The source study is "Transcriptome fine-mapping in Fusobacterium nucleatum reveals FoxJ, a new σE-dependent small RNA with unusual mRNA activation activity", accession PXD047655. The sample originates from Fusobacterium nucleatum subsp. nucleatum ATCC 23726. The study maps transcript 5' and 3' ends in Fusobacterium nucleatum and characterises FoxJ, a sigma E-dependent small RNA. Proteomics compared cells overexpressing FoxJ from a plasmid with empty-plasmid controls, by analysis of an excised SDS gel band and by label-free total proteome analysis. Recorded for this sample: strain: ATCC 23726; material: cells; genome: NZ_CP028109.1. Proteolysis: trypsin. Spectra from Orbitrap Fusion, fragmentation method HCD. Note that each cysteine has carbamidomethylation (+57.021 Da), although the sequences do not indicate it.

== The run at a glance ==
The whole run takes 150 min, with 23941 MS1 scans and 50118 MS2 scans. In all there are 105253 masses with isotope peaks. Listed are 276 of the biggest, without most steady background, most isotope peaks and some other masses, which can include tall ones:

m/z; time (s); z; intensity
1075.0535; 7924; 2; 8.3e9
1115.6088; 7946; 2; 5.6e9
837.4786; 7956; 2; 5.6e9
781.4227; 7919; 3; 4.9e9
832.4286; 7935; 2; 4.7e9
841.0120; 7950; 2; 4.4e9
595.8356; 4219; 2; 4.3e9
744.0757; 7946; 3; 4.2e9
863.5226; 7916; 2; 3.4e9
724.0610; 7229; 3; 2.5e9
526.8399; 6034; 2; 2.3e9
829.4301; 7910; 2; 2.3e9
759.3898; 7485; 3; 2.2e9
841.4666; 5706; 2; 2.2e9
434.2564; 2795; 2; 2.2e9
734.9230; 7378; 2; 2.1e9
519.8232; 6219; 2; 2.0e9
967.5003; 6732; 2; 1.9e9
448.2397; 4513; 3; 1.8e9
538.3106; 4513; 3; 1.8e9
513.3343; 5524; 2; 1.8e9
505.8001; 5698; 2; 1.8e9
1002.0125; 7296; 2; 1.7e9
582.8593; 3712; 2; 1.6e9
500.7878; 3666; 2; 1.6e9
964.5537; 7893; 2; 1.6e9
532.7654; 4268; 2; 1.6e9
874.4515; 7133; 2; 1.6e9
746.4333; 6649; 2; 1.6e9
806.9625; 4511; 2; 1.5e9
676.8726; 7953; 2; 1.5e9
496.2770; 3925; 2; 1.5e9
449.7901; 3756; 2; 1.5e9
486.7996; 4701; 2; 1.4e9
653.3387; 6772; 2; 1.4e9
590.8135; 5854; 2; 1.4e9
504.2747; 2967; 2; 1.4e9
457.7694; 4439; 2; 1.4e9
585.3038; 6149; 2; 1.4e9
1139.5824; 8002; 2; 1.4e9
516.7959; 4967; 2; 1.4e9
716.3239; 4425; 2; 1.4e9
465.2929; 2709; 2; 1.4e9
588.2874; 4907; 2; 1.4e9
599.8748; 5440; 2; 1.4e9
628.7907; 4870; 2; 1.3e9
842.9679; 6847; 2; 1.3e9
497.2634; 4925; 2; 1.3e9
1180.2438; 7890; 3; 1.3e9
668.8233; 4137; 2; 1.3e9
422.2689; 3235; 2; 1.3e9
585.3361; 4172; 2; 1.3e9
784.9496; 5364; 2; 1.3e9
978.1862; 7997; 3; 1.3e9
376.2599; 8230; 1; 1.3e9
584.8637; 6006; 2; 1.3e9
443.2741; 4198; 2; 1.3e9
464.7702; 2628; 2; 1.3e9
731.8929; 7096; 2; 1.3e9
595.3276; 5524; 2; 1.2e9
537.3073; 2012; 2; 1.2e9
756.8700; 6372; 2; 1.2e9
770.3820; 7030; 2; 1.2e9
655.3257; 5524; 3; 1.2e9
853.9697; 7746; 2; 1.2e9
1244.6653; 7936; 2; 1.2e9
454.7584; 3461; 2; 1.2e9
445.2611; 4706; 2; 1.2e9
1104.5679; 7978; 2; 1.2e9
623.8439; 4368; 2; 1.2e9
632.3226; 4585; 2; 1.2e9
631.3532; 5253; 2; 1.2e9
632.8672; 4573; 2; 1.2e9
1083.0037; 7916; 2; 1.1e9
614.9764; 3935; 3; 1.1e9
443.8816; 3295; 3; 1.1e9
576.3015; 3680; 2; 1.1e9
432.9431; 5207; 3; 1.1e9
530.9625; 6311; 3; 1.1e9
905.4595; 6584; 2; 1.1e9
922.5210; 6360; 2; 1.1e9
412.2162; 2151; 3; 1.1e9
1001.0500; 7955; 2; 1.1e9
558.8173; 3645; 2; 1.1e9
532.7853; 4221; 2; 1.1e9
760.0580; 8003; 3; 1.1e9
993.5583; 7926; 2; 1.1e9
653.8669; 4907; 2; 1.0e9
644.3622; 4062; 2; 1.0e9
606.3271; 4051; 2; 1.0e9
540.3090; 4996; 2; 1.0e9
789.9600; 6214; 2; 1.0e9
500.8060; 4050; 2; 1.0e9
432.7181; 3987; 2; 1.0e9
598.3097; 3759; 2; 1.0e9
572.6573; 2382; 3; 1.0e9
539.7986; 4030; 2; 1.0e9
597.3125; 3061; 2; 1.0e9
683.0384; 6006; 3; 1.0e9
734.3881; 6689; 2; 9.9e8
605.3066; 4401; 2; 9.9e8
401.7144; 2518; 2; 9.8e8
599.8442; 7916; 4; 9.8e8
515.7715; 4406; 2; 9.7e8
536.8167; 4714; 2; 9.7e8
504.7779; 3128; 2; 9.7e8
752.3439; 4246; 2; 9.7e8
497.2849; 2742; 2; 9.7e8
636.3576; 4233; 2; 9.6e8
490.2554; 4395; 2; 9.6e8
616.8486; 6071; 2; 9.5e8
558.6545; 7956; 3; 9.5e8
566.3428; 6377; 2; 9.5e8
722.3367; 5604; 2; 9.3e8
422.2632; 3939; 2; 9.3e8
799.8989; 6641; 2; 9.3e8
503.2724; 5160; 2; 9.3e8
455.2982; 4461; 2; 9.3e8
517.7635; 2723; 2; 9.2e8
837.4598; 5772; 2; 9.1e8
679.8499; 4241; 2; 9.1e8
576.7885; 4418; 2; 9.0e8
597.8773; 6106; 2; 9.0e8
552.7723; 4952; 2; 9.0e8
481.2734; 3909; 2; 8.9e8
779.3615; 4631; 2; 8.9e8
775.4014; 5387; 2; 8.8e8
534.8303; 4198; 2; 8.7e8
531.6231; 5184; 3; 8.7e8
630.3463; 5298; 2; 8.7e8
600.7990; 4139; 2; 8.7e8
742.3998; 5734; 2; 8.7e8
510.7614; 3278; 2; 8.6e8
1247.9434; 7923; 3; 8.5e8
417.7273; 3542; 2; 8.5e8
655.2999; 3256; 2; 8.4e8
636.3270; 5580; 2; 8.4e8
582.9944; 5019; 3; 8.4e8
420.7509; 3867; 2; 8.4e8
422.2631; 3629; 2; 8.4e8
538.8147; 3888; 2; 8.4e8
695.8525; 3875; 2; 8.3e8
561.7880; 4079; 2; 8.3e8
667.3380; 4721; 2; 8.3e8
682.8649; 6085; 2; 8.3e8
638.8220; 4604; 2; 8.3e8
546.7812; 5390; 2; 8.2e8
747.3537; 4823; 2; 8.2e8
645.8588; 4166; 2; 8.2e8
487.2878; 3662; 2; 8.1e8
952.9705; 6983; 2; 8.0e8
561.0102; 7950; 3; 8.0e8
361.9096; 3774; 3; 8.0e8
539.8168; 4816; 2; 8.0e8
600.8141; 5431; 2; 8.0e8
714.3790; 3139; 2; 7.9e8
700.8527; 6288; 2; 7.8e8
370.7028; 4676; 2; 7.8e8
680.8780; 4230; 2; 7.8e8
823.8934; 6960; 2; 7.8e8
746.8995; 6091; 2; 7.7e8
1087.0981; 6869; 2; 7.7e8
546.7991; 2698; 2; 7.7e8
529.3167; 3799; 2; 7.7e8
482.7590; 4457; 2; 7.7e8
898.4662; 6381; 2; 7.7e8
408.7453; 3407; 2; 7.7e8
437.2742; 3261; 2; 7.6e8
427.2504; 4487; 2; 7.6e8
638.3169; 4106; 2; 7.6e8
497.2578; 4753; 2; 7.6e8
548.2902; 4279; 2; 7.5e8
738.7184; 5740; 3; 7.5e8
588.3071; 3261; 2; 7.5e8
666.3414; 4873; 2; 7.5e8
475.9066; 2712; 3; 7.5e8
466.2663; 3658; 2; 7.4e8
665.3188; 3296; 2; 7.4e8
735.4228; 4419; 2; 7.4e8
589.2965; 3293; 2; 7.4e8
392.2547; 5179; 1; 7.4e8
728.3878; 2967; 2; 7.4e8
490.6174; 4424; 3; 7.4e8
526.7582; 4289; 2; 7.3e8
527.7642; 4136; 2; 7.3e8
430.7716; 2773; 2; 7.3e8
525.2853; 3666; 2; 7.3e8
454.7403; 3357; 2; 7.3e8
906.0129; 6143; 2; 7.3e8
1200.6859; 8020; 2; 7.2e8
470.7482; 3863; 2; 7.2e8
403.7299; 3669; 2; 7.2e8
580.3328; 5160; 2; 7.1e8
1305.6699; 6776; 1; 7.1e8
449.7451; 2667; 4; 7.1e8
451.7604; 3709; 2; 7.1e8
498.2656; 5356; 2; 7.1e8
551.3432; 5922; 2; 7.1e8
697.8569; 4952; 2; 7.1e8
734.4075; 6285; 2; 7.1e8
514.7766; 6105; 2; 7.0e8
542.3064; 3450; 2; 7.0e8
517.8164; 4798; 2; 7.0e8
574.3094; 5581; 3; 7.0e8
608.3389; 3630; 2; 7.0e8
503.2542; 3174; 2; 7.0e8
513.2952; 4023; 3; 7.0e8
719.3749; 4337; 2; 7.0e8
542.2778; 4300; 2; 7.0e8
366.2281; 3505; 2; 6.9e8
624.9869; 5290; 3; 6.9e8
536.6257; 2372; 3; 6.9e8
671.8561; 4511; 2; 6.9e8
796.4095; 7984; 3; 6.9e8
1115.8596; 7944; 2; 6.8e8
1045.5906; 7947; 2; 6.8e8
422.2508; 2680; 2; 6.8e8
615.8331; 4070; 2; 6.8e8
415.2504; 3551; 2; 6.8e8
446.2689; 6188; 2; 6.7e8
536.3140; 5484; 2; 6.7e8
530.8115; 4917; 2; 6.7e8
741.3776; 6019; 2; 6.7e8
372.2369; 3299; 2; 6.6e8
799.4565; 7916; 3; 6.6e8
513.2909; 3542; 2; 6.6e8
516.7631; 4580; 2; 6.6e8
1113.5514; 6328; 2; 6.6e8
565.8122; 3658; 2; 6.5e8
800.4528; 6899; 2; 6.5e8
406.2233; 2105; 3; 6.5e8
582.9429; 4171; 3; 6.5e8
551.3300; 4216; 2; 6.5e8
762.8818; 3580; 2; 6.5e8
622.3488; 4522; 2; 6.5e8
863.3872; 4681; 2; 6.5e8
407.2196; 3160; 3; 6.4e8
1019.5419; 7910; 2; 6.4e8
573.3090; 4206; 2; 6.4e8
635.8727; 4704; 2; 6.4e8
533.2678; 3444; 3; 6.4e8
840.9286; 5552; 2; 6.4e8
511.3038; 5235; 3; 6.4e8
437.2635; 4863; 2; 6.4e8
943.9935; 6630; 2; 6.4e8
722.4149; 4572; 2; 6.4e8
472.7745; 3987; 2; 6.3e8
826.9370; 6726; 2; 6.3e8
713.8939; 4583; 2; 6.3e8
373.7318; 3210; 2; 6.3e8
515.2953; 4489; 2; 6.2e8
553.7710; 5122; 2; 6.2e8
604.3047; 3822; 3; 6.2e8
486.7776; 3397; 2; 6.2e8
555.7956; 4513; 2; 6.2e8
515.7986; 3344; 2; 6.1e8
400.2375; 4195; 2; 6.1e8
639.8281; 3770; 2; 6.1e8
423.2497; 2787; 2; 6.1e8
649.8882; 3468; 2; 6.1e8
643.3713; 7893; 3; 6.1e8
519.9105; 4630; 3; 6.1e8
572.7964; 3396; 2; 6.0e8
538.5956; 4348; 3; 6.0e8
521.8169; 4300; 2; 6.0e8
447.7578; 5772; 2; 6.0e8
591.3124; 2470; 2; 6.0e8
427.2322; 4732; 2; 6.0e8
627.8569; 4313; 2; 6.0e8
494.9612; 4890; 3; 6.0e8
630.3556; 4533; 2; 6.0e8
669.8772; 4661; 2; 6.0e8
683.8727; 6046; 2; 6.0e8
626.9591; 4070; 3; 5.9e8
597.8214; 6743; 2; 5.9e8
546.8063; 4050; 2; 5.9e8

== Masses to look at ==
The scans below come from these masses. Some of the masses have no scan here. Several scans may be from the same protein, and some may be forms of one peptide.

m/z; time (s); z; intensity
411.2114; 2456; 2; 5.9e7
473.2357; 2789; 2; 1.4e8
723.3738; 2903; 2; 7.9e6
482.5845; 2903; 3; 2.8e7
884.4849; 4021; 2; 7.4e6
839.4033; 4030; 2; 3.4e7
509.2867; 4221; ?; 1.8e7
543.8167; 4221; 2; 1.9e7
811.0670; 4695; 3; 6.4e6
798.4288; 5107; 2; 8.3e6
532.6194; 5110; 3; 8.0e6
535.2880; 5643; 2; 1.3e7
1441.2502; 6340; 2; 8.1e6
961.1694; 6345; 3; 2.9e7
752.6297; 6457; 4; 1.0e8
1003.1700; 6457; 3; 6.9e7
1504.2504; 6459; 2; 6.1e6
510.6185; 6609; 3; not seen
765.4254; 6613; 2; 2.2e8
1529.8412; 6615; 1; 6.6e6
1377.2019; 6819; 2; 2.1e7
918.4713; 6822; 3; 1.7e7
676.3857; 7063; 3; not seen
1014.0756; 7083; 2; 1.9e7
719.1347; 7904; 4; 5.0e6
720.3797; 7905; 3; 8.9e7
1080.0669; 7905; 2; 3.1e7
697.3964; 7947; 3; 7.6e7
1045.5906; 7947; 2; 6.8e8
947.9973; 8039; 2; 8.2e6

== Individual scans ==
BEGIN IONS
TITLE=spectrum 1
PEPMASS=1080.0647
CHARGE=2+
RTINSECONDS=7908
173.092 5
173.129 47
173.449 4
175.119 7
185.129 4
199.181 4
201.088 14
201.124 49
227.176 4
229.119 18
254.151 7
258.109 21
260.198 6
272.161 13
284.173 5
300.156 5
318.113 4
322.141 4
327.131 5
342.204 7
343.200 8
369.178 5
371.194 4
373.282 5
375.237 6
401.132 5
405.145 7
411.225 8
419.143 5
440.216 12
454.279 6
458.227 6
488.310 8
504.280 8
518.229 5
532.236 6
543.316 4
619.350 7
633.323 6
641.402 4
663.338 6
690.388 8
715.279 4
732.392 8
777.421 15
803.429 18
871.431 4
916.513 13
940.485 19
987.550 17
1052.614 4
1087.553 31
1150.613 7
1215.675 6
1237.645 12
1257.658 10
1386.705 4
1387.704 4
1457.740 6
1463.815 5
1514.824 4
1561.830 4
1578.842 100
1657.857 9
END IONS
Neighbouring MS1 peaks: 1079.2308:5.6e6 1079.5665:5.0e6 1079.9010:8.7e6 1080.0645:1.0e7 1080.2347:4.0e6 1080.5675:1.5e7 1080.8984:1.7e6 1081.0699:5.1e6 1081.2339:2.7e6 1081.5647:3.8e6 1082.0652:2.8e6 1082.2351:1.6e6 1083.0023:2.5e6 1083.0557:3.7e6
Fragment matches:
- 284.173: y2 +HK
- 454.279: y4 +GI
- 1052.614: y10
- 1215.675: y11 +Y
- 1514.824: y14 +AEV
- 419.143: b4
- 401.132: b4-H2O
Assignment: ESSDIIAEVYGSIIEVGIHK 90%

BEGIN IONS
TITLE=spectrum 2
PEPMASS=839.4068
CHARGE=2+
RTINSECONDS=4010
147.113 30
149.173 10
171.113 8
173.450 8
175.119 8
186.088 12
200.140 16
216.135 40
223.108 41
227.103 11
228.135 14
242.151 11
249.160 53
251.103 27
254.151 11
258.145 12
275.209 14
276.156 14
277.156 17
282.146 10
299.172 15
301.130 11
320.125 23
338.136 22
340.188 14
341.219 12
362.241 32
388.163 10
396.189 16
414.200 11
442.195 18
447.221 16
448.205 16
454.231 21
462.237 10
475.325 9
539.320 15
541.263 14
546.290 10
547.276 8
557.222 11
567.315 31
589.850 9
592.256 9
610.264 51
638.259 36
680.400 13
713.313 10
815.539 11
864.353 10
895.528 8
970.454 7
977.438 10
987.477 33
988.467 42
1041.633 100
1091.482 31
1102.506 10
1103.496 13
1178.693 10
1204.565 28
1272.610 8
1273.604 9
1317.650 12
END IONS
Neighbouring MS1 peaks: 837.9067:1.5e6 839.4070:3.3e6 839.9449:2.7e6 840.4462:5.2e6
Fragment matches:
- 147.113: y1 +K
- 276.156: y2 +E
- 448.205: y4 +GN[+0.9840]
- 547.276: y5 +V
- 988.467: y9
- 1103.496: y10 +D
- 1273.604: y12 +GI
- 277.156: b2 +YL
- 462.237: b4 +QG
- 258.145: y2-H2O
- 970.454: y9-H2O
- 249.160: a2
Assignment: YLQGIDPTNEVGN[+0.9840]EK 65%; alternatively YLQGIDPTN[+0.9840]EVGNEK 25%
Same sequence; the site is what is uncertain.

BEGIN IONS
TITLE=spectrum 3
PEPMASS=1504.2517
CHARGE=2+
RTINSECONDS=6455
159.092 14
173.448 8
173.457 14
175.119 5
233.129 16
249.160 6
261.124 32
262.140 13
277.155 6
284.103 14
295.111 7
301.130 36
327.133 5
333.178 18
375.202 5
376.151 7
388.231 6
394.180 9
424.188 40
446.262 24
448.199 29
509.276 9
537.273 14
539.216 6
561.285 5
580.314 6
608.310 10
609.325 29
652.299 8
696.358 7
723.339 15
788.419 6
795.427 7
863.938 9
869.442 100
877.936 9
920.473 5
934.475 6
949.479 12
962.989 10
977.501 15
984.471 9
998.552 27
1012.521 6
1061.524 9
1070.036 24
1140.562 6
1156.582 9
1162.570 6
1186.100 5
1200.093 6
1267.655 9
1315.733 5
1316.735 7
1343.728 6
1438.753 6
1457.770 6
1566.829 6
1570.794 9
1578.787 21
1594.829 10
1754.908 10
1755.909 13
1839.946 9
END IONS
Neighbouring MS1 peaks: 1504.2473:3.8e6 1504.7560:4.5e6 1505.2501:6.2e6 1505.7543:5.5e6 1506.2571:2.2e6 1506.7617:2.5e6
Fragment matches:
- 262.140: y2 +DK
- 333.178: y3 +A
- 446.262: y4 +L
- 609.325: y5 +Y
- 869.442: y7 +PY
- 984.471: y8 +D
- 1140.562: y10 +GV
- 301.130: b2 +WN
- 448.199: b3 +F
- 561.285: b4 +L
- 977.501: b7 +PYR
- 1343.728: b11
- 1457.770: b13 +GG
- 1594.829: b14 +H
- 877.936: b15^2 +C
- 934.475: b16^2 +I
- 962.989: b17^2 +G
- 1012.521: b18^2 +V
- 1070.036: b19^2 +D
- 1200.093: b21^2 +PY
- 284.103: b2-NH3
- 1061.524: b19-NH3^2
- 1315.733: a11
- 1566.829: a14
- 233.129: PY-CO internal
- 249.160: YL-CO internal
- 261.124: PY internal
- 277.155: YL internal
- 327.133: YY internal
- 375.202: NFL internal
- 376.151: DPY internal
- 424.188: PYY internal
- 537.273: PYYL internal
- 539.216: DPYY internal
- 608.310: PYYLA internal
- 723.339: PYYLAD internal
- 159.092: imm. W
- 1316.735: a11+i
Assignment: WNFLPYRPGLVGGHCIGVDPYYLADK 99%

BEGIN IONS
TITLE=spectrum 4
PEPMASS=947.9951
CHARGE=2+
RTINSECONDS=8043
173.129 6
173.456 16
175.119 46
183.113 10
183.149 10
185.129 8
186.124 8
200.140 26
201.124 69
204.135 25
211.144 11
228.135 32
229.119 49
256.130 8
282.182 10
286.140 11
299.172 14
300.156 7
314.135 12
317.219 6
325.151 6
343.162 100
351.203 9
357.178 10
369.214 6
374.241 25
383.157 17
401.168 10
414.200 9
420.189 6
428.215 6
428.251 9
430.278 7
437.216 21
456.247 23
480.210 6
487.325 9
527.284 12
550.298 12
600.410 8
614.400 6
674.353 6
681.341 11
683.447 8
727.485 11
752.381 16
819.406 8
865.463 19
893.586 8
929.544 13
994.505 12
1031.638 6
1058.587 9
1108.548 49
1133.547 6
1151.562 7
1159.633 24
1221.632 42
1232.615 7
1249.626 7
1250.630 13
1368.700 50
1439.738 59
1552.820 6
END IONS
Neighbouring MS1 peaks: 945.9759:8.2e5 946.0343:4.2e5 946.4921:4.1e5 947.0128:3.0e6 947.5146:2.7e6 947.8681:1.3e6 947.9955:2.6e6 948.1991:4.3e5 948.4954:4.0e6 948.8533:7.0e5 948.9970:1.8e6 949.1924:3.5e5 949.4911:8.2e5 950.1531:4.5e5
Fragment matches:
- 175.119: y1 +R
- 437.216: y3 +FD
- 550.298: y4 +I
- 681.341: y5 +M
- 752.381: y6 +A
- 865.463: y7 +L
- 994.505: y8 +E
- 1108.548: y9 +N
- 1221.632: y10 +I
- 1368.700: y11 +F
- 1439.738: y12 +A
- 1552.820: y13 +I
- 229.119: b2 +DI
- 343.162: b3 +N
- 456.247: b4 +I
- 527.284: b5 +A
- 674.353: b6 +F
- 420.189: y3-NH3
- 325.151: b3-H2O
- 201.124: a2
- 428.251: a4
- 185.129: IA internal
- 200.140: IN-CO internal
- 228.135: IN internal
- 299.172: NIA internal
- 357.178: INE internal
- 428.215: NELA internal
Assignment: DINIAFINELAMIFDR 99%
Further peaks fit a co-eluting peptide: KITLNLPILSAAMDTVTESDLAIALAR (3+, m/z 947.53): y4 430.278, y6 614.400, b6 683.447, y7 727.485, b8 893.586, y9 929.544, y10 1058.587, y11 1159.633

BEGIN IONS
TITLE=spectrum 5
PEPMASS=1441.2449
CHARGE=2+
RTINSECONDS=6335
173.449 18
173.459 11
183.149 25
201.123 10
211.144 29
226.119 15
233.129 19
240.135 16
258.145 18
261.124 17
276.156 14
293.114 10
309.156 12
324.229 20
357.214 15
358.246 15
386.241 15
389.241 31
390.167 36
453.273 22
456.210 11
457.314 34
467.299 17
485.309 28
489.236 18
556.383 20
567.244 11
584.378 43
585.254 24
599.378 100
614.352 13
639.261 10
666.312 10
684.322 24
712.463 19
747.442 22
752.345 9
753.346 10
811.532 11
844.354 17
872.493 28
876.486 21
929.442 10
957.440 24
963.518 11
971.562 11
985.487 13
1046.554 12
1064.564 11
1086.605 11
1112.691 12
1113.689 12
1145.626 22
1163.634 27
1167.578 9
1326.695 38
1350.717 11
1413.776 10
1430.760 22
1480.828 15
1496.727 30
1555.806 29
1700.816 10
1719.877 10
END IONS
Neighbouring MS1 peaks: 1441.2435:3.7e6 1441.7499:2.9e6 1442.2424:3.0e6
Fragment matches:
- 276.156: y2 +EK
- 389.241: y3 +L
- 599.378: y5 +PI
- 712.463: y6 +L
- 872.493: y7 +C
- 971.562: y8 +V
- 1555.806: y14
- 386.241: b4
- 485.309: b5 +V
- 584.378: b6 +V
- 747.442: b7 +Y
- 876.486: b8 +E
- 963.518: b9 +S
- 1064.564: b10 +T
- 1163.634: b11 +V
- 1326.695: b12 +Y
- 258.145: y2-H2O
- 467.299: b5-H2O
- 1046.554: b10-H2O
- 1145.626: b11-H2O
- 358.246: a4
- 457.314: a5
- 556.383: a6
- 183.149: LP-CO internal
- 201.123: SI internal
- 211.144: LP internal
- 226.119: PGA internal
- 233.129: YP-CO internal
- 261.124: YP internal
- 293.114: YE internal
- 324.229: LPI internal
- 357.214: GSIV internal
- 453.273: PILE internal
- 456.210: PGATE internal
- 585.254: PGATEE internal
Assignment: KGSIVVYESTVYPGATEEVCLPILEK 99%

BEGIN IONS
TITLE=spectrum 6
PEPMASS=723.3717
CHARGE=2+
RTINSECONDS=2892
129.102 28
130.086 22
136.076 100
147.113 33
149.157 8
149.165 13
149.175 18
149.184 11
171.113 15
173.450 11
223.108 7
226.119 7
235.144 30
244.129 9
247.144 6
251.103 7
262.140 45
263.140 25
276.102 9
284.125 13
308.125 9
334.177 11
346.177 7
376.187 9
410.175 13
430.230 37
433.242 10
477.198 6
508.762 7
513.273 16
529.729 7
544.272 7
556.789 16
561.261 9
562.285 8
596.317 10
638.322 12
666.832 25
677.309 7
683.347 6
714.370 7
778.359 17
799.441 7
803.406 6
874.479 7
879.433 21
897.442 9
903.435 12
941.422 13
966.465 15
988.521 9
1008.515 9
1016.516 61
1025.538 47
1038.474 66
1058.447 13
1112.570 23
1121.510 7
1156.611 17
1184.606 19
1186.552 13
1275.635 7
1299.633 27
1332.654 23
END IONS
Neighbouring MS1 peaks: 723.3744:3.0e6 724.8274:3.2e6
Fragment matches:
- 147.113: y1 +K
- 262.140: y2 +D
- 430.230: y4 +PA
- 544.272: y5 +N
- 799.441: y7 +RV
- 1025.538: y9 +PE
- 513.273: y9^2
- 1112.570: y10 +S
- 556.789: y10^2
- 1275.635: y11 +Y
- 638.322: y11^2
- 1332.654: y12 +G
- 666.832: y12^2
- 171.113: b2 +IG
- 334.177: b3 +Y
- 803.406: b7
- 1016.516: b9 +VN
- 508.762: b9^2
- 1184.606: b11 +PA
- 1299.633: b12 +D
- 129.102: y1-H2O
- 130.086: y1-NH3
- 244.129: y2-H2O
- 1008.515: y9-NH3
- 988.521: a9
- 1156.611: a11
- 714.370: precursor-H2O^2
- 223.108: YS-CO internal
- 251.103: YS internal
- 284.125: PAD internal
- 308.125: GYS internal
- 477.198: YSPE internal
- 596.317: PERVN internal
- 136.076: imm. Y
Assignment: IGYSPERVNPADK 99%
Further peaks fit a co-eluting peptide: YVM[+15.9949]PYTDETGQK (2+, m/z 724.32): b2 263.140, b3 410.175, y4 433.242, y5 562.285, y6 677.309, y7 778.359, y8 941.422, y9 1038.474

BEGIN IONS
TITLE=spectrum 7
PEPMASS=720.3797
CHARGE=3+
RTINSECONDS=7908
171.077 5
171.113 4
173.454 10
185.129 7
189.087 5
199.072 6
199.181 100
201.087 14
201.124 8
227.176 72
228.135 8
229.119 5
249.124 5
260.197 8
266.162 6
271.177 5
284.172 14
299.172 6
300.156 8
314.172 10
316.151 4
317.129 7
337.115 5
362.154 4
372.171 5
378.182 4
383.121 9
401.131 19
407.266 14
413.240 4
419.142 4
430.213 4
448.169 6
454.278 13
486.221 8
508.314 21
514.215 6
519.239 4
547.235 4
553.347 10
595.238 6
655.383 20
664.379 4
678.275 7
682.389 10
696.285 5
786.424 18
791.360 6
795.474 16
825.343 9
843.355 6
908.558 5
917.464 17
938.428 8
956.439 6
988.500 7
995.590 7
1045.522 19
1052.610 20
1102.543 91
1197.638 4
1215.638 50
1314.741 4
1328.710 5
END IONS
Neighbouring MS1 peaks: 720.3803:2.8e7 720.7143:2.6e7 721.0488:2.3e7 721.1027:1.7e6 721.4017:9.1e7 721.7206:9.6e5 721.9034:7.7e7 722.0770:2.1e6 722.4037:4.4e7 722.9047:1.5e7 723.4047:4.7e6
Same neutral mass as scan 1, at another charge and at about the same time. Recurring here: that scan's b4, y2, y4 and y10.
Fragment matches:
- 284.172: y2 +HK
- 454.278: y4 +GI
- 553.347: y5 +V
- 682.389: y6 +E
- 795.474: y7 +I
- 908.558: y8 +I
- 995.590: y9 +S
- 1052.610: y10 +G
- 1314.741: y12 +VY
- 419.142: b4
- 266.162: y2-H2O
- 664.379: y6-H2O
- 199.072: b2-H2O
- 401.131: b4-H2O
- 514.215: b5-H2O
- 189.087: a2
Assignment: ESSDIIAEVYGSIIEVGIHK 99%

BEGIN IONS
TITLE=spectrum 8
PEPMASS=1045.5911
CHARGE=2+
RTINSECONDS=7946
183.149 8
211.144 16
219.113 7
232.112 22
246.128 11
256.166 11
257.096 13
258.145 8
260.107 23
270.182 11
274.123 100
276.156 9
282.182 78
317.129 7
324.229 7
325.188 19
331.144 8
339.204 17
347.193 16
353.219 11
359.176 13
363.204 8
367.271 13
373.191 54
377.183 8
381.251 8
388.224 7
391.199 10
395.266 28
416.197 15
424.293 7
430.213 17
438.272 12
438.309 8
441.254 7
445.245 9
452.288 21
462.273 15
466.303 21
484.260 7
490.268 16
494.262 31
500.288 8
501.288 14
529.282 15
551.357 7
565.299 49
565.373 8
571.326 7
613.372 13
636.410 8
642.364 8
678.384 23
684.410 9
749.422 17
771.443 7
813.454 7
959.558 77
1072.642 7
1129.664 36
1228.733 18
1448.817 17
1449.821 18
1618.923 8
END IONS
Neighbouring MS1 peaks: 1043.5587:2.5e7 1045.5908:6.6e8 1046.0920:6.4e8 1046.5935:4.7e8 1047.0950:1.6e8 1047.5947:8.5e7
Fragment matches:
- 276.156: y2 +EK
- 347.193: y3 +A
- 494.262: y4 +F
- 565.299: y5 +A
- 678.384: y6 +I
- 749.422: y7 +A
- 959.558: y9 +PL
- 1072.642: y10 +L
- 1129.664: y11 +G
- 1228.733: y12 +V
- 1448.817: y14 +GY
- 1618.923: y16 +GL
- 274.123: b2 +IC
- 373.191: b3 +V
- 529.282: b5 +VG
- 642.364: b6 +L
- 258.145: y2-H2O
- 246.128: a2
- 501.288: a5
- 183.149: LP-CO internal
- 211.144: LP internal
- 219.113: AF internal
- 232.112: CV-CO internal
- 256.166: VVG internal
- 260.107: CV internal
- 270.182: VGL internal
- 282.182: PLA internal
- 324.229: LPL internal
- 359.176: CVV internal
- 377.183: GYVG internal
- 381.251: GLPL internal
- 391.199: GLGY internal
- 395.266: LPLA internal
- 416.197: CVVG internal
- 466.303: PLAIA internal
- 613.372: PLAIAF internal
- 1449.821: y14+i
Assignment: ICVVGLGYVGLPLAIAFAEK 99%

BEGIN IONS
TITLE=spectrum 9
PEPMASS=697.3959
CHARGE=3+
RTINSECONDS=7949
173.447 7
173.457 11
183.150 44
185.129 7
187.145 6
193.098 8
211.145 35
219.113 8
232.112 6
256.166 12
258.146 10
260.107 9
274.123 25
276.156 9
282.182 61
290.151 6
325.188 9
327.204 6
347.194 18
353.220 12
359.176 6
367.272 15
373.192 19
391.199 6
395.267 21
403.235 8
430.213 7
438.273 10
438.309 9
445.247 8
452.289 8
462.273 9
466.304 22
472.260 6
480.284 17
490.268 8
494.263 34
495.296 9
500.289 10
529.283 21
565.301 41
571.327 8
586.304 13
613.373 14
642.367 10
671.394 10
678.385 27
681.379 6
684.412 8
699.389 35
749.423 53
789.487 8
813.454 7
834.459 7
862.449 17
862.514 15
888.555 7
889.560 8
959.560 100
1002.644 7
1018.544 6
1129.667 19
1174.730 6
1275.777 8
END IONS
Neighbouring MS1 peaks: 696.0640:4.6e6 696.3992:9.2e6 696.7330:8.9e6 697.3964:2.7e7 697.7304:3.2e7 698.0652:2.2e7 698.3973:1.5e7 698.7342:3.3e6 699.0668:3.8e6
The same neutral mass as scan 8, in a different charge state and at about the same time. The peaks in common include that scan's y2, y3, y4, y5, y6, y7, y9 and y11.
Fragment matches:
- 276.156: y2 +EK
- 347.194: y3 +A
- 494.263: y4 +F
- 565.301: y5 +A
- 678.385: y6 +I
- 749.423: y7 +A
- 862.514: y8 +L
- 959.560: y9 +P
- 480.284: y9^2
- 1129.667: y11 +GL
- 274.123: b2 +IC
- 373.192: b3 +V
- 472.260: b4 +V
- 529.283: b5 +G
- 642.367: b6 +L
- 699.389: b7 +G
- 862.449: b8 +Y
- 1018.544: b10 +VG
- 258.146: y2-H2O
- 681.379: b7-H2O
- 671.394: a7
- 834.459: a8
- 183.150: LP-CO internal
- 185.129: LA internal
- 211.145: LP internal
- 219.113: AF internal
- 232.112: CV-CO internal
- 256.166: VVG internal
- 260.107: CV internal
- 282.182: PLA internal
- 290.151: AFA internal
- 327.204: VGLG internal
- 359.176: CVV internal
- 391.199: GLGY internal
- 395.267: LPLA internal
- 403.235: AIAF internal
- 466.304: PLAIA internal
- 613.373: PLAIAF internal
Assignment: ICVVGLGYVGLPLAIAFAEK 99%

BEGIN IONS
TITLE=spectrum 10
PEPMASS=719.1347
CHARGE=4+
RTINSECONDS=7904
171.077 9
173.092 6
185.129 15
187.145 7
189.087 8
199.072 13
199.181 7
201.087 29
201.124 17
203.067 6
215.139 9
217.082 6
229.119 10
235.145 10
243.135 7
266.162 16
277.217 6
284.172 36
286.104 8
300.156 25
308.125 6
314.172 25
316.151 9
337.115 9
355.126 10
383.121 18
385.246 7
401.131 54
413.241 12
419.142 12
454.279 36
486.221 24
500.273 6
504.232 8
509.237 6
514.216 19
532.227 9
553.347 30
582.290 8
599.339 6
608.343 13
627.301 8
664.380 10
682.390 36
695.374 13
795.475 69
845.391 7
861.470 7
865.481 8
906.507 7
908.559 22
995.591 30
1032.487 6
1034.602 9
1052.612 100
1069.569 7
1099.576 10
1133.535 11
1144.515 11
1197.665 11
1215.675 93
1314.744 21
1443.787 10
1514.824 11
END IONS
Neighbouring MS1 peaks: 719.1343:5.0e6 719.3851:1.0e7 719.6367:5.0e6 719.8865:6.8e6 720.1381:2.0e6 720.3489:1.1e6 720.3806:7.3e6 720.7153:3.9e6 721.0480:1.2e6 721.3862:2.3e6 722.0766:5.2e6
Against scan 7, this peptide measures about 714.39 Da heavier. Recurring here: scan 7's y4, y5, y6, y7, y8, y9, y10 and y12. Moved by the same mass: that scan's b4 to 1133.535 (b11 here).
Fragment matches:
- 284.172: y2 +HK
- 454.279: y4 +GI
- 553.347: y5 +V
- 682.390: y6 +E
- 795.475: y7 +I
- 908.559: y8 +I
- 995.591: y9 +S
- 1052.612: y10 +G
- 1215.675: y11 +Y
- 608.343: y11^2
- 1314.744: y12 +V
- 1443.787: y13 +E
- 1514.824: y14 +A
- 215.139: b2 +IT
- 1133.535: b11
- 266.162: y2-H2O
- 664.380: y6-H2O
- 1034.602: y10-H2O
- 1197.665: y11-H2O
- 599.339: y11-H2O^2
- 187.145: a2
- 171.077: TS-H2O internal
- 173.092: AE-CO internal
- 185.129: IA internal
- 189.087: TS internal
- 199.072: ES-H2O internal
- 201.087: AE internal
- 201.124: SI internal
- 203.067: SD internal
- 217.082: ES internal
- 229.119: ID internal
- 243.135: IE internal
- 300.156: AEV internal
- 308.125: YGS internal
- 314.172: IAE internal
- 316.151: SDI internal
- 413.241: DIIA internal
- 419.142: ESSD internal
Assignment: ITSGIDKESSDIIAEVYGSIIEVGIHK 99%

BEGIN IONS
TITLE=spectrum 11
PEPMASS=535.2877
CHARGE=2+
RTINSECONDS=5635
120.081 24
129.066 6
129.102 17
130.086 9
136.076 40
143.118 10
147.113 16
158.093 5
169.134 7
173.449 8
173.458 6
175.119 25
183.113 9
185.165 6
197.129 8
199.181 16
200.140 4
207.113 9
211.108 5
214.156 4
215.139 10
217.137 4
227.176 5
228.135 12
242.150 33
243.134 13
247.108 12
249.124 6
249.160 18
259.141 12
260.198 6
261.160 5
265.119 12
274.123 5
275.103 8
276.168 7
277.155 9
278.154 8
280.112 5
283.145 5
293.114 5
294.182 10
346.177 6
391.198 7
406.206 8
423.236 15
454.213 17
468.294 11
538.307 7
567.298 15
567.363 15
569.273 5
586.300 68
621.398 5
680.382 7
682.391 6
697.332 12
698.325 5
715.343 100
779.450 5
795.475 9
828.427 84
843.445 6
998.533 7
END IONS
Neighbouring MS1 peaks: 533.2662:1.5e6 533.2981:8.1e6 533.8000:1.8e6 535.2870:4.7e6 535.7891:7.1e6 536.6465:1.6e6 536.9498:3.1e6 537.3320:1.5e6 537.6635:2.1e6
Fragment matches:
- 175.119: y1 +R
- 276.168: y2 +T
- 423.236: y3 +F
- 586.300: y4 +Y
- 715.343: y5 +E
- 828.427: y6 +I
- 998.533: y8 +GI
- 129.066: b2 +AG
- 242.150: b3 +I
- 158.093: y1-NH3
- 259.141: y2-NH3
- 406.206: y3-NH3
- 569.273: y4-NH3
- 697.332: y5-H2O
- 214.156: a3
- 199.181: II-CO internal
- 215.139: IE-CO internal
- 227.176: II internal
- 243.134: IE internal
- 249.124: FT internal
- 265.119: EY-CO internal
- 275.103: EY-H2O internal
- 293.114: EY internal
- 120.081: imm. F
- 136.076: imm. Y
Assignment: AGIIEYFTR 99%

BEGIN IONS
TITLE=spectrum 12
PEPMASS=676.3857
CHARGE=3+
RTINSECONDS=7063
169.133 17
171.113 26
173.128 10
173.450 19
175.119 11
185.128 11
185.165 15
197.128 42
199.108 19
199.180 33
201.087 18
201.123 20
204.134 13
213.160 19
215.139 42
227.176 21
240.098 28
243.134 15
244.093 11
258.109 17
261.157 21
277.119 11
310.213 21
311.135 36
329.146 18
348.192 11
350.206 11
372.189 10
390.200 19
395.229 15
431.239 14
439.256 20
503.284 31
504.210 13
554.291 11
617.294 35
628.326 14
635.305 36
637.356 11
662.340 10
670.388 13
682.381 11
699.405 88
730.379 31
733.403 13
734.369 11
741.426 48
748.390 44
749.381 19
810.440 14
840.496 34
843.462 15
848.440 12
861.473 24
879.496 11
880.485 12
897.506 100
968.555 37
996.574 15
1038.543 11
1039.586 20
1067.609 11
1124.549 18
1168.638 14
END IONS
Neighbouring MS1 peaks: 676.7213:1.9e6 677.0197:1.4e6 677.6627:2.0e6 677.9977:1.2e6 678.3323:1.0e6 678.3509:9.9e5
Fragment matches:
- 261.157: y2 +NK
- 390.200: y3 +E
- 503.284: y4 +L
- 699.405: y6 +PV
- 350.206: y6^2
- 897.506: y8 +PT
- 996.574: y9 +V
- 1067.609: y10 +A
- 201.123: b2 +IS
- 635.305: b6
- 748.390: b7 +I
- 861.473: b8 +I
- 372.189: y3-H2O
- 682.381: y6-NH3
- 879.496: y8-H2O
- 880.485: y8-NH3
- 840.496: y16-H2O^2
- 617.294: b6-H2O
- 730.379: b7-H2O
- 843.462: b8-H2O
- 173.128: a2
- 670.388: precursor-H2O^3
- 169.133: VP-CO internal
- 171.113: VA internal
- 185.165: IV-CO internal
- 197.128: VP internal
- 199.108: PT internal
- 199.180: II-CO internal
- 201.087: EA internal
- 213.160: IV internal
- 215.139: LE-CO internal
- 227.176: II internal
- 243.134: LE internal
- 244.093: EN internal
- 310.213: PVL internal
- 348.192: SFI internal
- 395.229: VPTP internal
- 439.256: PVLE internal
- 637.356: PTPVLE internal
Assignment: ISEASFIIVAVPTPVLENK 99%

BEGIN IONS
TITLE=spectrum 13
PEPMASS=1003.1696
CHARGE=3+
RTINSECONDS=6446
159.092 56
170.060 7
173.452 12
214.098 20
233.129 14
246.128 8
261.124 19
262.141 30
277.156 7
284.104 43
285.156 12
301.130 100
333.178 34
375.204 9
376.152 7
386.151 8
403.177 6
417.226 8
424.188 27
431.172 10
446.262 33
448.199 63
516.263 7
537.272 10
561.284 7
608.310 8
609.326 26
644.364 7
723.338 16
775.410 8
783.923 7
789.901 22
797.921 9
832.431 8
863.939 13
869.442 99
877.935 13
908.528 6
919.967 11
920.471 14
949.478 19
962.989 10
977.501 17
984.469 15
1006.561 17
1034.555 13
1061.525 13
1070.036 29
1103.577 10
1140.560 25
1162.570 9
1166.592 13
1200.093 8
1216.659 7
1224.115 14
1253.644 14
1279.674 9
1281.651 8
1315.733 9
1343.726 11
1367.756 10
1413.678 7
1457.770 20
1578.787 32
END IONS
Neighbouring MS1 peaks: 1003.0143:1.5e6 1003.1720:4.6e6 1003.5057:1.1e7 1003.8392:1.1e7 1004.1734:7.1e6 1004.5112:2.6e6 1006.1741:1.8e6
The same neutral mass as scan 3, in a different charge state and at about the same time. Recurring here: that scan's b21^2, y2, y3, y4, y5, y7, y8 and y10.
Fragment matches:
- 262.141: y2 +DK
- 333.178: y3 +A
- 446.262: y4 +L
- 609.326: y5 +Y
- 869.442: y7 +PY
- 984.469: y8 +D
- 1140.560: y10 +GV
- 1253.644: y11 +I
- 1413.678: y12 +C
- 1224.115: y22^2
- 301.130: b2 +WN
- 448.199: b3 +F
- 561.284: b4 +L
- 977.501: b7 +PYR
- 1343.726: b11
- 1457.770: b13 +GG
- 797.921: b14^2 +H
- 877.935: b15^2 +C
- 962.989: b17^2 +IG
- 1070.036: b19^2 +VD
- 1200.093: b21^2 +PY
- 1166.592: y21-H2O^2
- 284.104: b2-NH3
- 431.172: b3-NH3
- 1061.525: b19-NH3^2
- 1315.733: a11
- 233.129: PY-CO internal
- 261.124: PY internal
- 277.156: YL internal
- 375.204: NFL internal
- 376.152: DPY internal
- 417.226: PYR internal
- 424.188: PYY internal
- 537.272: PYYL internal
- 608.310: PYYLA internal
- 723.338: PYYLAD internal
- 159.092: imm. W
Assignment: WNFLPYRPGLVGGHCIGVDPYYLADK 99%

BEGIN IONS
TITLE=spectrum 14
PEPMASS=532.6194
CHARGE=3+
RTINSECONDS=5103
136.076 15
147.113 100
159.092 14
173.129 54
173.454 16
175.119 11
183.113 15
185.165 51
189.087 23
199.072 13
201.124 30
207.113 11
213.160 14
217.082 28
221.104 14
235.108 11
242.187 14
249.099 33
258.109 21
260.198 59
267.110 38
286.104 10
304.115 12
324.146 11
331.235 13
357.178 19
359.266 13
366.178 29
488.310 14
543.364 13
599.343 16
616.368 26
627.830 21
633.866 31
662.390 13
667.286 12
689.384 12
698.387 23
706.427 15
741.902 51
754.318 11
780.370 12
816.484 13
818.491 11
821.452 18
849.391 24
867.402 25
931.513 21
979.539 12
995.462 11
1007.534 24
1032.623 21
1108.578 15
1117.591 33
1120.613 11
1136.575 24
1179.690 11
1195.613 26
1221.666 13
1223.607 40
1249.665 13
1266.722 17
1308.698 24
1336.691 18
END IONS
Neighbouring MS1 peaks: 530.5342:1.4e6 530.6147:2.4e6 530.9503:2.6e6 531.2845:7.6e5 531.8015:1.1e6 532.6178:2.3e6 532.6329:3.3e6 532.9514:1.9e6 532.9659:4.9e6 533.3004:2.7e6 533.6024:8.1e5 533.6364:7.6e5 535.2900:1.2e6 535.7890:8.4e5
Fragment matches:
- 147.113: y1 +K
- 260.198: y2 +I
- 359.266: y3 +V
- 488.310: y4 +E
- 616.368: y5 +Q
- 816.484: y7 +SI
- 931.513: y8 +D
- 1117.591: y9 +W
- 627.830: y10^2 +H
- 213.160: b2 +IV
- 780.370: b6
- 867.402: b7 +S
- 242.187: y2-H2O
- 599.343: y5-NH3
- 849.391: b7-H2O
- 185.165: a2
- 357.178: QEV internal
- 366.178: VEH internal
- 159.092: imm. W
Assignment: IVEHWDSIQEVIK 99%

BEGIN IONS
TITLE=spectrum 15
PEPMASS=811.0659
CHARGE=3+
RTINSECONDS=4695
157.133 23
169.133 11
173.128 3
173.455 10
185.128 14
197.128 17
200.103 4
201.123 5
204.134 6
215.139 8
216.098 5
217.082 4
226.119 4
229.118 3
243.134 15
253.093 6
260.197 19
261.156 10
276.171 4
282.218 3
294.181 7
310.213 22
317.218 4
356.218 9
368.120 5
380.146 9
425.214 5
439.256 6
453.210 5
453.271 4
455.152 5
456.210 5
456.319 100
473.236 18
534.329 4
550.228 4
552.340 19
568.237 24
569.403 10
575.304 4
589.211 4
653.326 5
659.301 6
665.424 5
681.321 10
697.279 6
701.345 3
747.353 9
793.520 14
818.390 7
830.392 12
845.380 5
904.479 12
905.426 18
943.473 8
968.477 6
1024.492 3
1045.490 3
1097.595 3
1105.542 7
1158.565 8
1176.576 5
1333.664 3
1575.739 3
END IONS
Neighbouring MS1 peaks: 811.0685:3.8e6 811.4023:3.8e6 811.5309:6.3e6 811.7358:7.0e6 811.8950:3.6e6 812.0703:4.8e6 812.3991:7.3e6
Fragment matches:
- 261.156: y2 +NK
- 473.236: y4 +PD
- 659.301: y6 +GE
- 845.380: y7 +W
- 1024.492: y18^2
- 185.128: b2 +AI
- 456.210: y4-NH3
- 157.133: a2
Assignment: AIAQGDLVAMHTHQIWGEPDNK 90%

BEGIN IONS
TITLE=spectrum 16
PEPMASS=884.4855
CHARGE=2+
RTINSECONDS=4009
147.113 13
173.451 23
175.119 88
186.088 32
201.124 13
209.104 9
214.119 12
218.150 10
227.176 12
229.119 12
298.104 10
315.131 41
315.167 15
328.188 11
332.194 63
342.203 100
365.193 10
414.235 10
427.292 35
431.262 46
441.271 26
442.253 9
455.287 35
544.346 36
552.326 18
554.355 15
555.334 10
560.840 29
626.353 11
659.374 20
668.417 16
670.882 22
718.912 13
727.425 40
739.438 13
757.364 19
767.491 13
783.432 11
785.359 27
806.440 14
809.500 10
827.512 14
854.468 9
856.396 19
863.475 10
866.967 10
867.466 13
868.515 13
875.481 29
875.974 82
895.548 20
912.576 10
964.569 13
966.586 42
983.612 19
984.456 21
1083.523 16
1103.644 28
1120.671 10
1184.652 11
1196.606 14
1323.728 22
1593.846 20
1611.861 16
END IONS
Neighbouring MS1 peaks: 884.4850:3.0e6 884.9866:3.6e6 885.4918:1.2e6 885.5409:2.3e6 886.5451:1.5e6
Fragment matches:
- 175.119: y1 +R
- 912.576: y8
- 983.612: y9 +A
- 1120.671: y10 +H
- 560.840: y10^2
- 670.882: y12^2 +GY
- 727.425: y13^2 +L
- 186.088: b2 +AN
- 315.131: b3 +E
- 785.359: b7
- 856.396: b8 +A
- 984.456: b9 +Q
- 1083.523: b10 +V
- 1196.606: b11 +I
- 1593.846: b15
- 441.271: y4-H2O
- 442.253: y4-NH3
- 555.334: y5-NH3
- 668.417: y6-NH3
- 767.491: y7-NH3
- 895.548: y8-NH3
- 966.586: y9-NH3
- 1103.644: y10-NH3
- 552.326: y10-NH3^2
- 1323.728: y12-NH3
- 718.912: y13-NH3^2
- 783.432: y14-NH3^2
- 298.104: b3-NH3
- 757.364: a7
- 875.481: precursor-H2O^2
- 875.974: precursor-NH3^2
- 209.104: HA internal
- 227.176: IL internal
Assignment: ANELGYHAQVILAGRR 99%

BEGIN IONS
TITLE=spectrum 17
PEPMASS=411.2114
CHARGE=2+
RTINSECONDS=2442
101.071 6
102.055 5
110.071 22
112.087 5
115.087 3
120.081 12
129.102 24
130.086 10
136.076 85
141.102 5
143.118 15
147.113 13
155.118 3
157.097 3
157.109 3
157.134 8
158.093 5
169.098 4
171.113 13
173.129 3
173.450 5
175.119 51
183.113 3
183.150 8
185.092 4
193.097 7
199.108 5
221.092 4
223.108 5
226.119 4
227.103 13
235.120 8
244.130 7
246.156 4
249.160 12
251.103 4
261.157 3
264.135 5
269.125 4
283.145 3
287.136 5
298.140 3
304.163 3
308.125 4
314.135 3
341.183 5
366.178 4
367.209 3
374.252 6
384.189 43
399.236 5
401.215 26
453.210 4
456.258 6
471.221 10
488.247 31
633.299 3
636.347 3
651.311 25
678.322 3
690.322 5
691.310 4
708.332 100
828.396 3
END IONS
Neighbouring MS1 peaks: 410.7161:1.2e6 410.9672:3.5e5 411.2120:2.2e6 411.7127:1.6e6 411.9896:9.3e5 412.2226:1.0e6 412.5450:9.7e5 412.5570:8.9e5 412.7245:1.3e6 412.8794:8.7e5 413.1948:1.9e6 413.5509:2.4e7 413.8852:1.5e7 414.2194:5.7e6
Relative to scan 6, the neutral mass is about 624.32 Da lighter. The peaks in common include scan 6's b2. Shifted by that mass: that scan's y7 to 175.119 (y1 here), y9 to 401.215 (y3 here), y10 to 488.247 (y4 here), y11 to 651.311 (y5 here), y12 to 708.332 (y6 here).
Fragment matches:
- 175.119: y1 +R
- 304.163: y2 +E
- 401.215: y3 +P
- 488.247: y4 +S
- 651.311: y5 +Y
- 708.332: y6 +G
- 171.113: b2 +IG
- 157.109: y1-H2O
- 158.093: y1-NH3
- 287.136: y2-NH3
- 384.189: y3-NH3
- 471.221: y4-NH3
- 633.299: y5-H2O
- 690.322: y6-H2O
- 691.310: y6-NH3
- 143.118: a2
- 157.097: SP-CO internal
- 185.092: SP internal
- 193.097: GY-CO internal
- 199.108: PE-CO internal
- 221.092: GY internal
- 223.108: YS-CO internal
- 227.103: PE internal
- 251.103: YS internal
- 308.125: GYS internal
- 314.135: SPE internal
- 102.055: imm. E
- 112.087: imm. R-NH3
- 136.076: imm. Y
Assignment: IGYSPER 99%

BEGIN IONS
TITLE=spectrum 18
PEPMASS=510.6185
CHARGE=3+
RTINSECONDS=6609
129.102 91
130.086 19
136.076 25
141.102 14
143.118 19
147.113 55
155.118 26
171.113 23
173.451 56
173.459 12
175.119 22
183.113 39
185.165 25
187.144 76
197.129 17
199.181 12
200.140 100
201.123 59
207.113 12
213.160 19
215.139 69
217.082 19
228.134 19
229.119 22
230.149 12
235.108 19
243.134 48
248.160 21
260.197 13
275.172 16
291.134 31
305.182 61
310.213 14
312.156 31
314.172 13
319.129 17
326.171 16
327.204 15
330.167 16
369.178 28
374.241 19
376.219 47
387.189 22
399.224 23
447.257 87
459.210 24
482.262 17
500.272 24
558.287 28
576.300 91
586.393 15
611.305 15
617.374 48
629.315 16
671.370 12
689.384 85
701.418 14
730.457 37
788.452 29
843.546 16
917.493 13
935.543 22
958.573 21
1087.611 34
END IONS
Fragment matches:
- 147.113: y1 +K
- 248.160: y2 +T
- 305.182: y3 +G
- 376.219: y4 +A
- 447.257: y5 +A
- 576.300: y6 +E
- 689.384: y7 +L
- 788.452: y8 +V
- 917.493: y9 +E
- 171.113: b2 +IG
- 399.224: b4 +ID
- 500.272: b5 +T
- 129.102: y1-H2O
- 130.086: y1-NH3
- 230.149: y2-H2O
- 558.287: y6-H2O
- 671.370: y7-H2O
- 482.262: b5-H2O
- 143.118: a2
- 312.156: IDT-H2O internal
- 314.172: LEA internal
- 330.167: IDT internal
- 387.189: GIDT internal
- 459.210: DTLE internal
Assignment: IGIDTLEVLEAAGTK 90%; alternatively LGIDTLEVLEAAGTK 5%
The sequence fits with Ile and with Leu.

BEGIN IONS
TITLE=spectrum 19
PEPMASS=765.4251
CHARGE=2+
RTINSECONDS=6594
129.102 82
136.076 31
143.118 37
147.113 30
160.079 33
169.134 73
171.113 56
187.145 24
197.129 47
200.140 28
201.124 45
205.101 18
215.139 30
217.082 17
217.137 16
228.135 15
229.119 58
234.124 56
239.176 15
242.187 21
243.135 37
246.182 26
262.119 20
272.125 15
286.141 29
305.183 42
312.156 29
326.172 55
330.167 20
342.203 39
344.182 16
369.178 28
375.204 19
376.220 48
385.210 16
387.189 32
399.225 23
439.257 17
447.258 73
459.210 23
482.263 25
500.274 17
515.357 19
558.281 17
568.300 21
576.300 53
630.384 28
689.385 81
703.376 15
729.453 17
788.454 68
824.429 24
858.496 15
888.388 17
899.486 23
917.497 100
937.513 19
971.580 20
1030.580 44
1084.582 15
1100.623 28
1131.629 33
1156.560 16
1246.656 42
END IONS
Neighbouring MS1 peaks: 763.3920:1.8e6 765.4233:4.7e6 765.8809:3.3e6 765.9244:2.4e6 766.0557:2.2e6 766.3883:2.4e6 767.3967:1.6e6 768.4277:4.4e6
Same neutral mass as scan 18, in a different charge state and at about the same time. Shared peaks include that scan's y1, y3, y4, y5, y6, y7, y8 and y9.
Fragment matches:
- 147.113: y1 +K
- 305.183: y3 +GT
- 376.220: y4 +A
- 447.258: y5 +A
- 576.300: y6 +E
- 689.385: y7 +L
- 788.454: y8 +V
- 917.497: y9 +E
- 1030.580: y10 +L
- 1131.629: y11 +T
- 1246.656: y12 +D
- 171.113: b2 +IG
- 399.225: b4 +ID
- 500.274: b5 +T
- 129.102: y1-H2O
- 899.486: y9-H2O
- 482.263: b5-H2O
- 143.118: a2
- 272.125: EAA internal
- 286.141: GID internal
- 312.156: IDT-H2O internal
- 326.172: TLE-H2O internal
- 330.167: IDT internal
- 342.203: LEV internal
- 344.182: TLE internal
- 385.210: LEAA internal
- 387.189: GIDT internal
- 459.210: DTLE internal
Assignment: IGIDTLEVLEAAGTK 90%; alternatively LGIDTLEVLEAAGTK 5%
The sequence fits with Ile and with Leu.
Further peaks fit a co-eluting peptide: MTPVEIEVDGVLKV (2+, m/z 764.92): y2 246.182, y5 515.357, y6 630.384, y7 729.453, y8 858.496, y9 971.580, y10 1100.623

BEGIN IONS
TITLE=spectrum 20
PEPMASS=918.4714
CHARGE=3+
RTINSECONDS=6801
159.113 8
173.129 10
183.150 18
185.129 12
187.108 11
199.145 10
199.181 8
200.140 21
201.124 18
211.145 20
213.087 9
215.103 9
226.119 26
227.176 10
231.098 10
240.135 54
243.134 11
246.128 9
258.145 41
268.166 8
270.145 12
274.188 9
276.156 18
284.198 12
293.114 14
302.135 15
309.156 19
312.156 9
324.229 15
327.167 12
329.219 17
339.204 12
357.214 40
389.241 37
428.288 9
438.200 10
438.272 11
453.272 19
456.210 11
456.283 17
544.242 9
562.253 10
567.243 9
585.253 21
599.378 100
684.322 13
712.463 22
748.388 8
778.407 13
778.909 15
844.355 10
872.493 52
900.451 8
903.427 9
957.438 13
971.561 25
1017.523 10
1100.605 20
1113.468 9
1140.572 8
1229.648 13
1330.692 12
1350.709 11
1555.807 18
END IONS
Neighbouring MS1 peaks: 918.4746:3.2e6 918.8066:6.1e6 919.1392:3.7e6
Compared with scan 5, this peptide measures about 128.08 Da lighter. Shared peaks include that scan's y2, y3, y5, y6, y7, y8 and y14. Moved by the same mass: that scan's b8 to 748.388 (b7 here).
Fragment matches:
- 276.156: y2 +EK
- 389.241: y3 +L
- 599.378: y5 +PI
- 712.463: y6 +L
- 872.493: y7 +C
- 971.561: y8 +V
- 1100.605: y9 +E
- 1229.648: y10 +E
- 1330.692: y11 +T
- 1555.807: y14 +PGA
- 778.407: y14^2
- 258.145: b3 +GSI
- 357.214: b4 +V
- 456.283: b5 +V
- 748.388: b7 +YE
- 1140.572: y20-H2O^2
- 240.135: b3-H2O
- 339.204: b4-H2O
- 438.272: b5-H2O
- 1017.523: b10-H2O
- 329.219: a4
- 428.288: a5
- 173.129: SI-CO internal
- 183.150: LP-CO internal
- 199.145: VV internal
- 199.181: IL-CO internal
- 201.124: SI internal
- 211.145: LP internal
- 213.087: TE-H2O internal
- 226.119: PGA internal
- 227.176: IL internal
- 231.098: TE internal
- 243.134: LE internal
- 293.114: YE internal
- 302.135: ATE internal
- 324.229: LPI internal
- 327.167: PGAT internal
- 453.272: PILE internal
- 456.210: PGATE internal
- 585.253: PGATEE internal
- 778.909: y14^2+i
Assignment: GSIVVYESTVYPGATEEVCLPILEK 99%

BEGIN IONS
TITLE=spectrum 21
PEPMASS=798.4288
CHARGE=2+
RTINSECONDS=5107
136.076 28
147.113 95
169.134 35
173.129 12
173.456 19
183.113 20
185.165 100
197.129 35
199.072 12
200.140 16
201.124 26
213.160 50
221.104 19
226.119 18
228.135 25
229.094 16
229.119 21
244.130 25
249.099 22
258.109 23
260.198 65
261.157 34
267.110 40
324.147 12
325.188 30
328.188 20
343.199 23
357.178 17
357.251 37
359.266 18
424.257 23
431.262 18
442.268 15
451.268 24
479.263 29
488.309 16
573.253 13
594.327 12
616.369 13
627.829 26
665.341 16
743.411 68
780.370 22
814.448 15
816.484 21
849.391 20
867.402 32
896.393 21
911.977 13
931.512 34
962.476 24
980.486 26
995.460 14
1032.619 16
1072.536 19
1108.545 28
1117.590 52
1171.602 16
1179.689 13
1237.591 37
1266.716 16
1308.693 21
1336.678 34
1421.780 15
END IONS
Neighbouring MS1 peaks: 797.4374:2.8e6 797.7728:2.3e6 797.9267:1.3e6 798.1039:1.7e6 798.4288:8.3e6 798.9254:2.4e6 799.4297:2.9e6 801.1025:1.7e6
Same neutral mass as scan 14, at another charge and at about the same time. Shared peaks include scan 14's y2, y3, y4, y5, y7, y8, y9 and y10^2.
Fragment matches:
- 147.113: y1 +K
- 260.198: y2 +I
- 359.266: y3 +V
- 488.309: y4 +E
- 616.369: y5 +Q
- 816.484: y7 +SI
- 931.512: y8 +D
- 1117.590: y9 +W
- 627.829: y10^2 +H
- 213.160: b2 +IV
- 479.263: b4 +EH
- 665.341: b5 +W
- 780.370: b6 +D
- 867.402: b7 +S
- 980.486: b8 +I
- 1108.545: b9 +Q
- 1237.591: b10 +E
- 849.391: b7-H2O
- 962.476: b8-H2O
- 185.165: a2
- 451.268: a4
- 173.129: SI-CO internal
- 183.113: SI-H2O internal
- 201.124: SI internal
- 229.119: VE internal
- 249.099: EH-H2O internal
- 258.109: QE internal
- 267.110: EH internal
- 324.147: HW internal
- 357.178: QEV internal
Assignment: IVEHWDSIQEVIK 99%

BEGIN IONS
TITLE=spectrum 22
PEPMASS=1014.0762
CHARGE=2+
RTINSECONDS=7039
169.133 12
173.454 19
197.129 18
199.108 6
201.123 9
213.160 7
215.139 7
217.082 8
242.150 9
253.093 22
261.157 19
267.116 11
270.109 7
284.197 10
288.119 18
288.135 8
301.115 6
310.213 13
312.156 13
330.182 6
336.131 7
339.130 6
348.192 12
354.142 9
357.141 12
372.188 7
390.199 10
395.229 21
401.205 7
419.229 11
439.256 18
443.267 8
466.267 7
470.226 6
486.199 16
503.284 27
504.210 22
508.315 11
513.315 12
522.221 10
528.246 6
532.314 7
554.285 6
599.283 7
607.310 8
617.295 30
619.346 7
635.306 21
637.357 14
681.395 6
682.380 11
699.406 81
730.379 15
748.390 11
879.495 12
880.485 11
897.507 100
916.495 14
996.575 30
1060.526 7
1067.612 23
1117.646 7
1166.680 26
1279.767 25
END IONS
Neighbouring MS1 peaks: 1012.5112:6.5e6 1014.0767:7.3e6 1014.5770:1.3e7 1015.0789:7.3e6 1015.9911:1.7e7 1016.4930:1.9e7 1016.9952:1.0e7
The same neutral mass as scan 12, in a different charge state and at about the same time. The peaks in common include scan 12's b7, y2, y3, y4, y6, y8, y9 and y10.
Fragment matches:
- 261.157: y2 +NK
- 390.199: y3 +E
- 503.284: y4 +L
- 699.406: y6 +PV
- 897.507: y8 +PT
- 996.575: y9 +V
- 1067.612: y10 +A
- 1166.680: y11 +V
- 1279.767: y12 +I
- 201.123: b2 +IS
- 401.205: b4 +EA
- 635.306: b6 +SF
- 748.390: b7 +I
- 372.188: y3-H2O
- 681.395: y6-H2O
- 682.380: y6-NH3
- 879.495: y8-H2O
- 880.485: y8-NH3
- 312.156: b3-H2O
- 470.226: b5-H2O
- 617.295: b6-H2O
- 730.379: b7-H2O
- 607.310: a6
- 169.133: VP-CO internal
- 197.129: VP internal
- 199.108: PT internal
- 213.160: IV internal
- 217.082: SE internal
- 270.109: SEA-H2O internal
- 284.197: IVA internal
- 288.119: SEA internal
- 310.213: PVL internal
- 330.182: SFI-H2O internal
- 348.192: SFI internal
- 395.229: VPTP internal
- 419.229: ASFI internal
- 439.256: PVLE internal
- 508.315: PTPVL internal
- 637.357: PTPVLE internal
Assignment: ISEASFIIVAVPTPVLENK 99%

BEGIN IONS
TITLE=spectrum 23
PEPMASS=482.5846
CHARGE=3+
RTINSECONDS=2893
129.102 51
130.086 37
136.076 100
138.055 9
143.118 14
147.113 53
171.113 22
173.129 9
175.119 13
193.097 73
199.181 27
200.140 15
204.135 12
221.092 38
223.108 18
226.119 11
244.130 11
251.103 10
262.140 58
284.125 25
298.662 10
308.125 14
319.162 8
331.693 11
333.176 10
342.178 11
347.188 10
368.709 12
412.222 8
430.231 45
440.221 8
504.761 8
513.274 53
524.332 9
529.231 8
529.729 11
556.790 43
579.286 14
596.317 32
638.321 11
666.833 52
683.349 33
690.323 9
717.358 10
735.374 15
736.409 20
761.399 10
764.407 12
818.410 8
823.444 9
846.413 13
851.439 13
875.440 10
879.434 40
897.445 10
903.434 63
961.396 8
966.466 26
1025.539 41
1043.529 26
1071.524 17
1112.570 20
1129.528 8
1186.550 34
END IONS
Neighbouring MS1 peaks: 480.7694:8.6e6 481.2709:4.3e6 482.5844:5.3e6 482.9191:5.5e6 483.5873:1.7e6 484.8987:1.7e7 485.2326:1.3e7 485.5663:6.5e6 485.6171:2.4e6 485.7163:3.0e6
Same neutral mass as scan 6, in a different charge state and at about the same time. Recurring here: scan 6's y2, y4, y9, y9^2, y10, y10^2, y11^2 and y12^2.
Fragment matches:
- 147.113: y1 +K
- 262.140: y2 +D
- 333.176: y3 +A
- 430.231: y4 +P
- 1025.539: y9
- 513.274: y9^2
- 1112.570: y10 +S
- 556.790: y10^2
- 638.321: y11^2 +Y
- 666.833: y12^2 +G
- 171.113: b2 +IG
- 129.102: y1-H2O
- 130.086: y1-NH3
- 244.130: y2-H2O
- 412.222: y4-H2O
- 504.761: y9-NH3^2
- 143.118: a2
- 193.097: GY-CO internal
- 221.092: GY internal
- 223.108: YS-CO internal
- 251.103: YS internal
- 284.125: PAD internal
- 308.125: GYS internal
- 596.317: PERVN internal
- 136.076: imm. Y
Assignment: IGYSPERVNPADK 99%

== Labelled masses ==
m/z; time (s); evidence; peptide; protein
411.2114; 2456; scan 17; IGYSPER; wbtE
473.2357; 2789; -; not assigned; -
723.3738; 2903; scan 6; IGYSPERVNPADK; wbtE
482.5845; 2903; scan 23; IGYSPERVNPADK; wbtE
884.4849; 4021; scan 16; ANELGYHAQVILAGRR; wbtE
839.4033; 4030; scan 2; YLQGIDPTNEVGN[+0.9840]EK (site uncertain); wbtE
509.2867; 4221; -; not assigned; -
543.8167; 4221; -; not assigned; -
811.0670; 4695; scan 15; AIAQGDLVAMHTHQIWGEPDNK; SnoaL-like polyketide cyclase (D5RBF0)
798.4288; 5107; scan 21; IVEHWDSIQEVIK; SnoaL-like polyketide cyclase (D5RBF0)
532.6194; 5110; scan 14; IVEHWDSIQEVIK; SnoaL-like polyketide cyclase (D5RBF0)
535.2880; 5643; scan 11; AGIIEYFTR; SnoaL-like polyketide cyclase (D5RBF0)
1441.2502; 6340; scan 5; KGSIVVYESTVYPGATEEVCLPILEK; wbtE
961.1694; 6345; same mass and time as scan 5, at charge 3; KGSIVVYESTVYPGATEEVCLPILEK; wbtE
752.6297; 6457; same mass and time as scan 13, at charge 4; WNFLPYRPGLVGGHCIGVDPYYLADK; wbtE
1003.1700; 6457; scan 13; WNFLPYRPGLVGGHCIGVDPYYLADK; wbtE
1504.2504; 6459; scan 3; WNFLPYRPGLVGGHCIGVDPYYLADK; wbtE
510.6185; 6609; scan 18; IGIDTLEVLEAAGTK; wbtE
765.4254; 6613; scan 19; IGIDTLEVLEAAGTK; wbtE
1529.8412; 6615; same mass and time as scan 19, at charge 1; IGIDTLEVLEAAGTK; wbtE
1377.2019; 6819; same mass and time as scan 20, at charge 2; GSIVVYESTVYPGATEEVCLPILEK; wbtE
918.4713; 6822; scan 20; GSIVVYESTVYPGATEEVCLPILEK; wbtE
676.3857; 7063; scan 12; ISEASFIIVAVPTPVLENK; wbtE
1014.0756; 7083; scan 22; ISEASFIIVAVPTPVLENK; wbtE
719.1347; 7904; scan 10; ITSGIDKESSDIIAEVYGSIIEVGIHK; wbtE
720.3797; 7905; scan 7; ESSDIIAEVYGSIIEVGIHK; wbtE
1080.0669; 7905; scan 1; ESSDIIAEVYGSIIEVGIHK; wbtE
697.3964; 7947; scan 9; ICVVGLGYVGLPLAIAFAEK; wbtE
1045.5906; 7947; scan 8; ICVVGLGYVGLPLAIAFAEK; wbtE
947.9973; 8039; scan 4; DINIAFINELAMIFDR; wbtE

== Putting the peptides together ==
- Scans 1, 2, 3, 4, 5, 6, 7, 8, 9, 10, 12, 13, 16, 17, 18, 19, 20, 22 and 23: 13 peptides of Nucleotide sugar dehydrogenase (wbtE, D5RFH2). These scans cover residues 7-26, 43-57, 73-91, 111-136, 148-160, 170-196 and 215-287 of its 432 residues.
- Scans 11, 14, 15 and 21: 3 peptides of SnoaL-like polyketide cyclase (HMPREF0397_0535, D5RBF0). These scans cover residues 48-56, 71-92 and 108-120 of its 129 residues.